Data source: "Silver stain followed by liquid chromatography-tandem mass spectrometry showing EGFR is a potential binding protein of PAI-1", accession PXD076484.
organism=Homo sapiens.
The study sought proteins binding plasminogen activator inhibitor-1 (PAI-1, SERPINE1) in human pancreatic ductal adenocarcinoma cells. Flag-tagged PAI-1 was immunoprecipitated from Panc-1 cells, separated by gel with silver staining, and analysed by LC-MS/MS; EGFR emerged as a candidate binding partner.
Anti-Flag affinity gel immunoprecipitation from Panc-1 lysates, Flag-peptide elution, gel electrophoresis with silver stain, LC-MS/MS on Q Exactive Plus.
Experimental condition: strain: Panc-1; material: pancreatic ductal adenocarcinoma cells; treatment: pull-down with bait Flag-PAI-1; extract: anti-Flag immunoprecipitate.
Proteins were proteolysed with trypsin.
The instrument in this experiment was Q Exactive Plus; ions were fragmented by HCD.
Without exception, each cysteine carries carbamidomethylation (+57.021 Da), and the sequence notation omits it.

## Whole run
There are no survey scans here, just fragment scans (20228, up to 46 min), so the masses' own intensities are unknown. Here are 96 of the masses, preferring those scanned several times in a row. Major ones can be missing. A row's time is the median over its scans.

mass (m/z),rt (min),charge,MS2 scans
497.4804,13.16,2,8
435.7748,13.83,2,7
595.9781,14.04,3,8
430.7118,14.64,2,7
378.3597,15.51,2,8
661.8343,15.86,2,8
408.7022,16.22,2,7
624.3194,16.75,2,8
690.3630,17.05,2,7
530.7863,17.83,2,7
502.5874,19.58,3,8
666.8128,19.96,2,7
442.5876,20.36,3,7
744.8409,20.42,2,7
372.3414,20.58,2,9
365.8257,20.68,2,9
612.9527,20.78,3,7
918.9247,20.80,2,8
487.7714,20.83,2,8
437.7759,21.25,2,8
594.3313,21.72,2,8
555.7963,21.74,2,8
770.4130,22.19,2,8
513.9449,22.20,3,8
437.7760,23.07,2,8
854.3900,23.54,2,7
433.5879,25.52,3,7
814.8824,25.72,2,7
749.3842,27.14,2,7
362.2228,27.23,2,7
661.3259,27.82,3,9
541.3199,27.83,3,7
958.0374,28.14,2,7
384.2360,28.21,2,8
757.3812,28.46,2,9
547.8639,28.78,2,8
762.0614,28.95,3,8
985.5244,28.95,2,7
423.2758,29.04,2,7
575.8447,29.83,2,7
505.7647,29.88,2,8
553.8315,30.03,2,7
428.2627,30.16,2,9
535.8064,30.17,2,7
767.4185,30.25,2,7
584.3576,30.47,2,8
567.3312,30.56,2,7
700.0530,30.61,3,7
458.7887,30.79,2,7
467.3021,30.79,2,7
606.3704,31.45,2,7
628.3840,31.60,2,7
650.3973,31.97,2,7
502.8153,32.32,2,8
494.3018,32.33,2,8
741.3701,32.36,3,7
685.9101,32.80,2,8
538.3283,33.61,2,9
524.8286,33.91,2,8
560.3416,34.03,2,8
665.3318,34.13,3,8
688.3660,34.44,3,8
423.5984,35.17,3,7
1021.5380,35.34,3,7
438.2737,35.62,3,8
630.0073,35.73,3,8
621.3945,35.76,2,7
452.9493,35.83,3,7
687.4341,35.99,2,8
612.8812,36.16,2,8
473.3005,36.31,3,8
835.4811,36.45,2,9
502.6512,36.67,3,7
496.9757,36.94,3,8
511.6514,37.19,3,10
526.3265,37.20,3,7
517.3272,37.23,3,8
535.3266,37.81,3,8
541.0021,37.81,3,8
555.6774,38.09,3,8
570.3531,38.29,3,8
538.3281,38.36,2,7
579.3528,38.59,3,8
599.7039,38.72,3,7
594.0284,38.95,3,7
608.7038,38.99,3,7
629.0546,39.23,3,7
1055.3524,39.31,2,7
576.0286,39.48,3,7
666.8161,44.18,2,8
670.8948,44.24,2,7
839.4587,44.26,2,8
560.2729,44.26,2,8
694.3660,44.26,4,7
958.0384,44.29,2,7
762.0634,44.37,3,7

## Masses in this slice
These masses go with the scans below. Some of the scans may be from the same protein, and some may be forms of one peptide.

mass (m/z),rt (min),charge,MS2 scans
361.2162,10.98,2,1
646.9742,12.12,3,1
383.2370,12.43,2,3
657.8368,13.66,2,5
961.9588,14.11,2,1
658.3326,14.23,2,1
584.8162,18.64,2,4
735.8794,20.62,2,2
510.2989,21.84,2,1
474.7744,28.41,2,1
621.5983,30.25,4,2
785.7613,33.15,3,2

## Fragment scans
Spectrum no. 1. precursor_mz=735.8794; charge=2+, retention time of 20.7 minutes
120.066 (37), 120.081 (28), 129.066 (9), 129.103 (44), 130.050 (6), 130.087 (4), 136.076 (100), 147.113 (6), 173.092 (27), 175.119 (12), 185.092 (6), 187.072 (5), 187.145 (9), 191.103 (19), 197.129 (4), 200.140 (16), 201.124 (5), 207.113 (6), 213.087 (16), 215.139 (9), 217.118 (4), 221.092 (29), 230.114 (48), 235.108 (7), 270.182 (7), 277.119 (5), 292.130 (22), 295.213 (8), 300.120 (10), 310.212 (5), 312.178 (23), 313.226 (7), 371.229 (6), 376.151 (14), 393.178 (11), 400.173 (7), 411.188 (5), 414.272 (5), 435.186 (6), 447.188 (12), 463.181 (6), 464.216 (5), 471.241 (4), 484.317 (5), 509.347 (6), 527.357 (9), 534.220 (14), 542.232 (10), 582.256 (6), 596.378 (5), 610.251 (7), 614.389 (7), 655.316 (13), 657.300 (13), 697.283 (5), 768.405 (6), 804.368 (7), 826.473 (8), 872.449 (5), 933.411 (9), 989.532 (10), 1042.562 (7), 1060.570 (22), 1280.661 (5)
Fragment matches:
y1: 120.07
y2: 191.10
y4: 411.19
b2: 200.14
b3: 313.23
b4: 414.27
b5: 527.36
b6: 614.39
b8: 826.47
b9: 989.53
b10: 1060.57
b12: 1280.66
y2-18: 173.09
y3-18: 230.11
y4-18: 393.18
y5-18: 464.22
b3-18: 295.21
b5-18: 509.35
b6-18: 596.38
b10-18: 1042.56
internal-GA: 129.07
internal-SP: 185.09
internal-LT-28: 187.15
internal-LT-18: 197.13
internal-IS: 201.12
internal-YA-28: 207.11
internal-PD: 213.09
internal-LT: 215.14
internal-YG: 221.09
internal-YA: 235.11
internal-AYG: 292.13
internal-SPD: 300.12
internal-PDY: 376.15
internal-PDYA: 447.19
internal-SPDY: 463.18
internal-PDYAY: 610.25
imm. Y: 136.08
Assignment: AKLTISPDYAYGAT [firm]
Protein: Peptidyl-prolyl cis-trans isomerase FKBP1A (FKBP1A, P62942) (or a close relative)

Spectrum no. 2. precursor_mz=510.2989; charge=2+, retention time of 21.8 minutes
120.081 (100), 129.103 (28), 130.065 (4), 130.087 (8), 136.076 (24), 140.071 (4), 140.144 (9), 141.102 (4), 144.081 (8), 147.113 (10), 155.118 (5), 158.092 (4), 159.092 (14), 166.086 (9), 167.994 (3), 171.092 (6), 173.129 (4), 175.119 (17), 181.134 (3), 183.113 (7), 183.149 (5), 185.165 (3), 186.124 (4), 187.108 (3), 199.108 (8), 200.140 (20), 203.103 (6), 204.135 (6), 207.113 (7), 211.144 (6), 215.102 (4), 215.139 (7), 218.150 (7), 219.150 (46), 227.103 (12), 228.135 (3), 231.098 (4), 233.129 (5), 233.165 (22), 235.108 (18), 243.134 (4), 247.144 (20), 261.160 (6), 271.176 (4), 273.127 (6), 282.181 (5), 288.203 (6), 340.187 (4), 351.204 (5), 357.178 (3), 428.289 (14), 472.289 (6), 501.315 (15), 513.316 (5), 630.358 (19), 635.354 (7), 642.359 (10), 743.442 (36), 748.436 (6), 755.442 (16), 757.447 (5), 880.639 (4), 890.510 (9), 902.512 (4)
Fragment matches:
y1: 147.11
y2: 261.16
y6: 748.44
y1-18: 129.10
y1-17: 130.09
imm. F: 120.08
Assignment: ASINFILNK [speculative]
Protein: Lysosomal acid lipase/cholesteryl ester hydrolase (LIPA, P38571), if the peptide is right

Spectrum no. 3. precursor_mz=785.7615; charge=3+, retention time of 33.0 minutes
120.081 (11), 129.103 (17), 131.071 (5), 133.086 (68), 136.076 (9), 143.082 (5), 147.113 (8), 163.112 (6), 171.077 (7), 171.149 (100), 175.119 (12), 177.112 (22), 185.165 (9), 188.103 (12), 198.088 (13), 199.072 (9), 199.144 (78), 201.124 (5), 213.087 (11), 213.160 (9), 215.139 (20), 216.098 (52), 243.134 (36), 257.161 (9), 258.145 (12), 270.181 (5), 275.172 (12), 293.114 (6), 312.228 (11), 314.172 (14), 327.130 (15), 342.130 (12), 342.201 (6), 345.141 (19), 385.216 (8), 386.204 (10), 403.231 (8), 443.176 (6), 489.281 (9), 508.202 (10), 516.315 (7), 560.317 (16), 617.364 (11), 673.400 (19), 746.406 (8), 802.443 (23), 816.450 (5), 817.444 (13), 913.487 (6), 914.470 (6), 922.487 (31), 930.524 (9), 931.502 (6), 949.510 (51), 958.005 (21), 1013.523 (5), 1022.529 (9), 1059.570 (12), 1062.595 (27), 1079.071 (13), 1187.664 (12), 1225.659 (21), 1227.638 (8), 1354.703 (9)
Fragment matches:
y1: 147.11
y2: 275.17
y3: 403.23
y4: 516.32
y5: 617.36
y6: 746.41
y7: 817.44
y8: 930.52
y9: 1059.57
y10: 1187.66
y14(2+): 816.45
y16(2+): 922.49
y17(2+): 958.01
y18(2+): 1022.53
y19(2+): 1079.07
b2: 199.14
b3: 312.23
y1-18: 129.10
y2-18: 257.16
y2-17: 258.15
y3-17: 386.20
y18-18(2+): 1013.52
a2: 171.15
internal-VL-28: 185.17
internal-PD: 213.09
internal-VL: 213.16
internal-TL: 215.14
internal-LE: 243.13
internal-LEA: 314.17
internal-PDE: 342.13
internal-VLE: 342.20
internal-PDET: 443.18
Assignment: VVLEAPDETTLKELAETLQQK [firm]
Protein: Putative peptidyl-tRNA hydrolase PTRHD1 (PTRHD1, Q6GMV3)

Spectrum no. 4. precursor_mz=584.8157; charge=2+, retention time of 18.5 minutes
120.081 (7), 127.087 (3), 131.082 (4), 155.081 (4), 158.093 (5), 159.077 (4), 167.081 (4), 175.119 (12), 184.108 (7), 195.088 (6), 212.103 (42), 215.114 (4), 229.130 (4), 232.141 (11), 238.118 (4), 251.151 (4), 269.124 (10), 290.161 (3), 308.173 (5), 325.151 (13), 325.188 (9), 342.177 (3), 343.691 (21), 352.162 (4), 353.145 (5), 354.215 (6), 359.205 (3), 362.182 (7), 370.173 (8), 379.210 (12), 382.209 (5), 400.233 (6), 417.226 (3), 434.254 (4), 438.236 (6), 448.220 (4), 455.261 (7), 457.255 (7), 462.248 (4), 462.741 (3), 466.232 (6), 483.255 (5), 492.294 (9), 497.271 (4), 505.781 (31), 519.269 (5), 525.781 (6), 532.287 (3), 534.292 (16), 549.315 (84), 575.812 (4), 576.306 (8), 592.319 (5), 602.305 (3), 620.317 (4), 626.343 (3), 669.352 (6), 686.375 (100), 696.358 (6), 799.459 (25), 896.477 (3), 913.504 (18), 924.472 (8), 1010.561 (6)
Fragment matches:
y1: 175.12
y2: 232.14
y3: 379.21
y4: 492.29
y5: 549.32
y6: 686.38
y6(2+): 343.69
y7: 799.46
y7(2+): 400.23
y8: 913.50
y8(2+): 457.26
y9: 1010.56
y9(2+): 505.78
y10(2+): 534.29
b2: 159.08
b4: 370.17
b5: 483.26
b6: 620.32
y1-17: 158.09
y2-17: 215.11
y3-17: 362.18
y5-17: 532.29
y6-17: 669.35
y8-17: 896.48
y9-17(2+): 497.27
y10-17(2+): 525.78
b3-18: 238.12
b4-18: 352.16
b4-17: 353.15
b5-17: 466.23
b6-18: 602.31
a2: 131.08
a4: 342.18
a5: 455.26
a6: 592.32
parent-18(2+): 575.81
parent-17(2+): 576.31
internal-GP-28: 127.09
internal-GP: 155.08
internal-PN-28: 184.11
internal-HG: 195.09
internal-PN: 212.10
internal-LH: 251.15
internal-GPN: 269.12
internal-LHG: 308.17
internal-PNL: 325.19
internal-GPNL: 382.21
internal-PNLH: 462.25
internal-PNLHG: 519.27
imm. F: 120.08
Assignment: TGPNLHGLFGR [firm]
Protein: Cytochrome c (CYCS, P99999)

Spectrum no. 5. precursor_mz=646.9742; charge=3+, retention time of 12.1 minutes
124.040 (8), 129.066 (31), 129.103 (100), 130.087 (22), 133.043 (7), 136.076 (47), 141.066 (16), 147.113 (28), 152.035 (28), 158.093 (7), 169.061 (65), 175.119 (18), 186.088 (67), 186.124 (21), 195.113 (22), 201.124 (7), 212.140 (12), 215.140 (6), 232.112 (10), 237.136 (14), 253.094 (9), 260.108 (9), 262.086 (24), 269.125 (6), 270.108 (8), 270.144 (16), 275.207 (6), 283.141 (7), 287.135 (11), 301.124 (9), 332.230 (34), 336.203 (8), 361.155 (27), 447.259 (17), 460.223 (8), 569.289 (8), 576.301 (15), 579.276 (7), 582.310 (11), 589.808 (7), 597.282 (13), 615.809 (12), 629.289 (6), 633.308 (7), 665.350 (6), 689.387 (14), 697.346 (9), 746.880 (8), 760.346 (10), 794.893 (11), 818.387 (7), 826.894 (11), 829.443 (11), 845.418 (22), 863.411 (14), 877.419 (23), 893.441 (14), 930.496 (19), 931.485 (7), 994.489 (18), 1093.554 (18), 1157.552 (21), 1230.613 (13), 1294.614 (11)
Fragment matches:
y1: 147.11
y2: 275.21
y3: 332.23
y4: 447.26
y5: 576.30
y6: 689.39
y8: 893.44
y9: 994.49
y10: 1157.55
y10(2+): 579.28
y11: 1294.61
y12(2+): 697.35
y13(2+): 746.88
y14(2+): 826.89
y15(2+): 877.42
b2: 186.09
b3: 287.14
y1-18: 129.10
y1-17: 130.09
y8-64: 829.44
y9-64: 930.50
y10-64: 1093.55
y11-64: 1230.61
y12-64(2+): 665.35
y14-64(2+): 794.89
y14-17(2+): 818.39
y15-64(2+): 845.42
b2-17: 169.06
b3-18: 269.13
b3-17: 270.11
a2: 158.09
internal-GK: 186.12
internal-CV-28: 232.11
internal-VH: 237.14
internal-CV: 260.11
internal-TC: 262.09
internal-VVH: 336.20
internal-TCV: 361.16
internal-TCVV: 460.22
imm. C(cam): 133.04
imm. Y: 136.08
Assignment: GQTCVVHYTGM(+15.99)LEDGKK [firm]
Protein: Peptidyl-prolyl cis-trans isomerase FKBP1A (FKBP1A, P62942)

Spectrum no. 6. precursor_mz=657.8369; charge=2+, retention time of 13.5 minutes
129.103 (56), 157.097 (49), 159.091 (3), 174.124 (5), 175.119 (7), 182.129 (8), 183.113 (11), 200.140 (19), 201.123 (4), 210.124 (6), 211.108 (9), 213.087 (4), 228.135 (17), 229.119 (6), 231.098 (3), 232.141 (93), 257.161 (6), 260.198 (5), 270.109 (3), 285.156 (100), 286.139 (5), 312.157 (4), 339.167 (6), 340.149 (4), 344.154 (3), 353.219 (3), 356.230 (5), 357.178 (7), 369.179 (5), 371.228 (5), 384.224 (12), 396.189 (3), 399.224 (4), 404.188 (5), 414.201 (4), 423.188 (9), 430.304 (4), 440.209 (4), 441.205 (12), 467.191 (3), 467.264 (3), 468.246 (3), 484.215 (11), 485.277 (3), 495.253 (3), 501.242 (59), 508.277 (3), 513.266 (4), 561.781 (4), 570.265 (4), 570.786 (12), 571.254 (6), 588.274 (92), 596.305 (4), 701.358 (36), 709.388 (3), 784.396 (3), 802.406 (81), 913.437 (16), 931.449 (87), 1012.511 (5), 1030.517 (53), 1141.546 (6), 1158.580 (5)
Fragment matches:
y1: 175.12
y2: 232.14
y4: 404.19
y5: 501.24
y6: 588.27
y7: 701.36
y8: 802.41
y9: 931.45
y10: 1030.52
y11: 1158.58
b2: 157.10
b3: 285.16
b4: 384.22
b5: 513.27
y5-17: 484.22
y6-18: 570.27
y8-18: 784.40
y9-18: 913.44
y10-18: 1012.51
y11-17: 1141.55
y11-18(2+): 570.79
b5-18: 495.25
b6-18: 596.31
b7-18: 709.39
a2: 129.10
a3: 257.16
a4: 356.23
internal-IS-18: 183.11
internal-VQ-28: 200.14
internal-IS: 201.12
internal-VE-18: 211.11
internal-ET-18: 213.09
internal-VQ: 228.14
internal-VE: 229.12
internal-ET: 231.10
internal-PGD: 270.11
internal-QVE-18: 339.17
internal-QVE: 357.18
internal-TISP: 399.22
Assignment: GVQVETISPGDGR [firm]
Protein: Peptidyl-prolyl cis-trans isomerase FKBP1A (FKBP1A, P62942)

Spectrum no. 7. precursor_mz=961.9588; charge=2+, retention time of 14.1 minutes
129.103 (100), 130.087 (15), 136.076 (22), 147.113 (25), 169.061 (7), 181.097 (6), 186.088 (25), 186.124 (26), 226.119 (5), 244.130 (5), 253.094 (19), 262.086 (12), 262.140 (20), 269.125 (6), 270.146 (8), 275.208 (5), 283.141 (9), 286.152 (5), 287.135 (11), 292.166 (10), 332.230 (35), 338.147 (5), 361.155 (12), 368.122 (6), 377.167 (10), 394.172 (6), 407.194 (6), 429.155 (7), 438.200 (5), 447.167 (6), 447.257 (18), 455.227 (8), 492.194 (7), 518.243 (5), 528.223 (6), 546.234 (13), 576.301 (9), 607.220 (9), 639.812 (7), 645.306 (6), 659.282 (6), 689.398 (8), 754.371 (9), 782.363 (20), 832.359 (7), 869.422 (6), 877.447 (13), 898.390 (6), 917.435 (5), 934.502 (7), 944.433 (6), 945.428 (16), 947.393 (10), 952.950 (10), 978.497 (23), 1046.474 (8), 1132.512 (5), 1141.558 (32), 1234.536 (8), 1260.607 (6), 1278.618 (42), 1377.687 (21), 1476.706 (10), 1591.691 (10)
Against scan 5, this peptide measures about 16.00 Da lighter. Recurring here: scan 5's b2, b3, y1, y2, y3, y4 and y5. Shifted by that mass, divided by the ion's charge: scan 5's y8 to 877.45, y9 to 978.50, y10 to 1141.56, y11 to 1278.62, y15(2+) to 869.42.
Fragment matches:
y1: 147.11
y2: 275.21
y3: 332.23
y4: 447.26
y5: 576.30
y8: 877.45
y9: 978.50
y10: 1141.56
y11: 1278.62
y11(2+): 639.81
y12: 1377.69
y15(2+): 869.42
b2: 186.09
b3: 287.14
b4: 447.17
b5: 546.23
b6: 645.31
b7: 782.36
b8: 945.43
b9: 1046.47
b11: 1234.54
b14: 1591.69
y1-18: 129.10
y1-17: 130.09
y11-18: 1260.61
b2-17: 169.06
b3-18: 269.13
b4-18: 429.16
b5-18: 528.22
a5: 518.24
a7: 754.37
a8: 917.44
parent-18(2+): 952.95
internal-GK: 186.12
internal-TC: 262.09
internal-TCV: 361.16
imm. Y: 136.08
Assignment: GQTCVVHYTGMLEDGKK [firm]
Protein: Peptidyl-prolyl cis-trans isomerase FKBP1A (FKBP1A, P62942)

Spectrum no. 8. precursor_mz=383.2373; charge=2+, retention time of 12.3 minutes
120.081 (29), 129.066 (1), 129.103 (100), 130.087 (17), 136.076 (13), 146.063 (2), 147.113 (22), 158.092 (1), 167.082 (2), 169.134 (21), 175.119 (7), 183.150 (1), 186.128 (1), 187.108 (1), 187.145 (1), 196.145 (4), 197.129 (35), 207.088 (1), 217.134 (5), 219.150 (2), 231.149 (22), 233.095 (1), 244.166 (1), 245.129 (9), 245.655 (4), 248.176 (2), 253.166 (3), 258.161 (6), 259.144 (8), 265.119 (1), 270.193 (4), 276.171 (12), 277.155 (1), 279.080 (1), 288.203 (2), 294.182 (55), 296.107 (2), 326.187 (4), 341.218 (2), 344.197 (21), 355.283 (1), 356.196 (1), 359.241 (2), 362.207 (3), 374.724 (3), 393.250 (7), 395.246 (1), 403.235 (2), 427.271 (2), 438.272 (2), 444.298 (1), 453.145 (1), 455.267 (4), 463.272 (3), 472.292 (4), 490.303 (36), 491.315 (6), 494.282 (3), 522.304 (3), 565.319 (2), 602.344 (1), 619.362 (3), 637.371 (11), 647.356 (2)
Fragment matches:
y1: 147.11
y2: 244.17
y3: 341.22
y4: 438.27
b5: 522.30
b6: 619.36
y1-18: 129.10
y1-17: 130.09
parent-17(2+): 374.72
Assignment: QAKPPPK [speculative]
Protein: Cyclin-G-associated kinase (GAK, O14976), if the peptide is right

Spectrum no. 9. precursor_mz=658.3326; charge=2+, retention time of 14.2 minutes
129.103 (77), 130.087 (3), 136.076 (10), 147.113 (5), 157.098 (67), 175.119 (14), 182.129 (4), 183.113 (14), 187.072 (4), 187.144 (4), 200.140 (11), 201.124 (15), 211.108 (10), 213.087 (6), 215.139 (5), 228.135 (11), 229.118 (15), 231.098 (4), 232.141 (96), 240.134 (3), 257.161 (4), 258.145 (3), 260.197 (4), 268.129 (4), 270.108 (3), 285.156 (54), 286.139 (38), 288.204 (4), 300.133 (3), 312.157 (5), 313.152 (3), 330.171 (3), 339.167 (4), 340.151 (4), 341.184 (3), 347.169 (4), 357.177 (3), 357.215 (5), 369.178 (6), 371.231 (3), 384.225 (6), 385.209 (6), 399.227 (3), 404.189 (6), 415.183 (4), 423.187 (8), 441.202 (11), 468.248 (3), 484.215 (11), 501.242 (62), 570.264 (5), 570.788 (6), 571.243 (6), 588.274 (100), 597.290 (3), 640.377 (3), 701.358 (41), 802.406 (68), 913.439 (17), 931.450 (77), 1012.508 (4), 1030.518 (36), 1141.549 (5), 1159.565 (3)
Compared with scan 6, the neutral mass is about 0.99 Da heavier. The peaks in common include that scan's y2, y4, y5, y6, y7, y8, y9 and y10. Shifted by that mass: that scan's b4 to 385.21, y11 to 1159.57.
Fragment matches:
y1: 175.12
y2: 232.14
y3: 347.17
y4: 404.19
y5: 501.24
y6: 588.27
y7: 701.36
y8: 802.41
y9: 931.45
y10: 1030.52
y11: 1159.57
b2: 157.10
b3: 286.14
b4: 385.21
b12: 1141.55
y5-17: 484.22
y6-18: 570.26
y6-17: 571.24
y9-18: 913.44
y10-18: 1012.51
b3-18: 268.13
b6-18: 597.29
a2: 129.10
a3: 258.15
a4: 357.22
internal-IS-18: 183.11
internal-TI-28: 187.14
internal-IS: 201.12
internal-ET-18: 213.09
internal-TI: 215.14
internal-VQ(+0.98): 229.12
internal-ET: 231.10
internal-PGD: 270.11
internal-TISP: 399.23
Assignment: GVQ(+0.98)VETISPGDGR [tentative]; else GVQVETISPGDGR selected as M+1 [speculative]
Protein: Peptidyl-prolyl cis-trans isomerase FKBP1A (FKBP1A, P62942)

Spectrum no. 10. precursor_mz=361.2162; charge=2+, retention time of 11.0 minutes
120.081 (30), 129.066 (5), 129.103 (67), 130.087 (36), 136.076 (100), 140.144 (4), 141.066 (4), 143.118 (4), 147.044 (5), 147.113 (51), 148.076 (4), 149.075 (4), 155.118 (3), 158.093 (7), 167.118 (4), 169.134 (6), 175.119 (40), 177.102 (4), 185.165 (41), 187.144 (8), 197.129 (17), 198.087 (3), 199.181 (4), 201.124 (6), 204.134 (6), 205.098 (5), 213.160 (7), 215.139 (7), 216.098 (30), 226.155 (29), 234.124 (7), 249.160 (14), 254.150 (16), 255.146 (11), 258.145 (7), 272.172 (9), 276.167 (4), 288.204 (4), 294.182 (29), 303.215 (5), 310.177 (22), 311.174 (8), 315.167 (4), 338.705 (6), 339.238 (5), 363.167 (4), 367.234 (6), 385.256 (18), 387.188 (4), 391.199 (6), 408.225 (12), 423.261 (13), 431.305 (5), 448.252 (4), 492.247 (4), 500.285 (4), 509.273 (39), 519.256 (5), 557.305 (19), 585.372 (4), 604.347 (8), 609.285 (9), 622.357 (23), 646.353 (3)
Fragment matches: nothing assigned
Assignment: unknown

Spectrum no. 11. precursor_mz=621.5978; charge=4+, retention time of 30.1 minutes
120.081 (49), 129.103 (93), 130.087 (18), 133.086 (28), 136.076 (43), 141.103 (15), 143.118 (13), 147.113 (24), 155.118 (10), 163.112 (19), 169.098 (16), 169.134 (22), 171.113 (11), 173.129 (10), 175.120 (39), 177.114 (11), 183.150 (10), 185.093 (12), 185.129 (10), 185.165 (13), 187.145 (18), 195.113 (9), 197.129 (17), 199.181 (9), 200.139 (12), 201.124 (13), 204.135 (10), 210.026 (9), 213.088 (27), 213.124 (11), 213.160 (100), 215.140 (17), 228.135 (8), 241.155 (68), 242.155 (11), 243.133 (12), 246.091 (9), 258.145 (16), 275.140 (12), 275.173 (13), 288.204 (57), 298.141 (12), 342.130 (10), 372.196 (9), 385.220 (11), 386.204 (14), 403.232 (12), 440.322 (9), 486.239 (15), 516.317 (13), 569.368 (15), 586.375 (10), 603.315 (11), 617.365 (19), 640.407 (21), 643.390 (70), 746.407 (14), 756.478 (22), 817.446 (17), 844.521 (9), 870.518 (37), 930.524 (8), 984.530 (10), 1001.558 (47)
Against scan 3, this peptide measures about 128.10 Da heavier. Shared peaks include that scan's y1, y2, y3, y4, y5, y6, y7 and y8. Moved by the same mass: that scan's b3 to 440.32 (b4 here).
Fragment matches:
y1: 147.11
y2: 275.17
y3: 403.23
y4: 516.32
y5: 617.37
y6: 746.41
y7: 817.45
y8: 930.52
b4: 440.32
b5: 569.37
b6: 640.41
b18(2+): 984.53
y1-18: 129.10
y1-17: 130.09
y2-17: 258.15
y3-18: 385.22
y3-17: 386.20
b3-18(2+): 155.12
Assignment: KVVLEAPDETTLKELAETLQQK [firm]
Protein: Putative peptidyl-tRNA hydrolase PTRHD1 (PTRHD1, Q6GMV3)

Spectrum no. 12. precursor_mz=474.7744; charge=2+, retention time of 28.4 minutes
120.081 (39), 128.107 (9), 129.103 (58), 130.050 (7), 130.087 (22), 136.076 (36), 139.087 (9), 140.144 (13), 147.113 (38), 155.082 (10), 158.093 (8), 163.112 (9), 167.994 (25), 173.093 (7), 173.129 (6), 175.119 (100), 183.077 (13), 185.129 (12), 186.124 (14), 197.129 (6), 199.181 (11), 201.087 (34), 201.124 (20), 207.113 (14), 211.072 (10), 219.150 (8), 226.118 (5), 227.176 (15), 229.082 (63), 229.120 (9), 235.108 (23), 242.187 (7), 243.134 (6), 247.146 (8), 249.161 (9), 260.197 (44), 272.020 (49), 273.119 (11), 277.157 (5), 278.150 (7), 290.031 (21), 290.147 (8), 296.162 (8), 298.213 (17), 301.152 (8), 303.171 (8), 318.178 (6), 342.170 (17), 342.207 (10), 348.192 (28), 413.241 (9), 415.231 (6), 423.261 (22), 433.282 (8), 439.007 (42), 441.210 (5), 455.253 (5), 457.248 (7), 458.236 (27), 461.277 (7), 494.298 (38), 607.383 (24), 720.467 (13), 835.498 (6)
Fragment matches:
y1: 147.11
y2: 260.20
y3: 423.26
y4: 494.30
y5: 607.38
y6: 720.47
y7: 835.50
b2: 229.08
b3: 342.17
b4: 455.25
y1-18: 129.10
y1-17: 130.09
y2-18: 242.19
b2-18: 211.07
a2: 201.09
internal-LIA: 298.21
internal-IAY: 348.19
internal-DLIA: 413.24
internal-LIAY: 461.28
imm. Y: 136.08
Assignment: (+42.01)-ADLIAYLK [good]
Protein: Cytochrome c (CYCS, P99999)

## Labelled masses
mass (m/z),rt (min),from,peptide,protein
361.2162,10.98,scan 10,unlabelled,-
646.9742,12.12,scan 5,GQTCVVHYTGM(+15.99)LEDGKK,FKBP1A
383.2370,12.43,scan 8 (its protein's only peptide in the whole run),QAKPPPK (only a guess),"GAK, if the peptide is right (rests on one peptide)"
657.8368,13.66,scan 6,GVQVETISPGDGR,FKBP1A
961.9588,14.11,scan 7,GQTCVVHYTGMLEDGKK,FKBP1A
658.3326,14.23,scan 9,GVQ(+0.98)VETISPGDGR (uncertain),FKBP1A
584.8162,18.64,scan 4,TGPNLHGLFGR,CYCS
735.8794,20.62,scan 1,AKLTISPDYAYGAT,FKBP1A (or a close relative)
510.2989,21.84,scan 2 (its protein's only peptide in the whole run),ASINFILNK (only a guess),"LIPA, if the peptide is right (rests on one peptide)"
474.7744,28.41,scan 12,(+42.01)-ADLIAYLK,CYCS
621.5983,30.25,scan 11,KVVLEAPDETTLKELAETLQQK,PTRHD1
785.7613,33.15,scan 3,VVLEAPDETTLKELAETLQQK,PTRHD1

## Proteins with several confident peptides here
- Scans 1, 5, 6, 7 and 9: 3 peptides of Peptidyl-prolyl cis-trans isomerase FKBP1A (FKBP1A, P62942). These scans cover residues 2-14, 20-36 and 73-86 of its 108 residues. 1 of the peptides could also come from a close relative.
- Scans 3 and 11: 2 peptides of Putative peptidyl-tRNA hydrolase PTRHD1 (PTRHD1, Q6GMV3). These scans cover residues 80-101 of its 140 residues.
- Scans 4 and 12: 2 peptides of Cytochrome c (CYCS, P99999). These scans cover residues 29-39 and 93-100 of its 105 residues.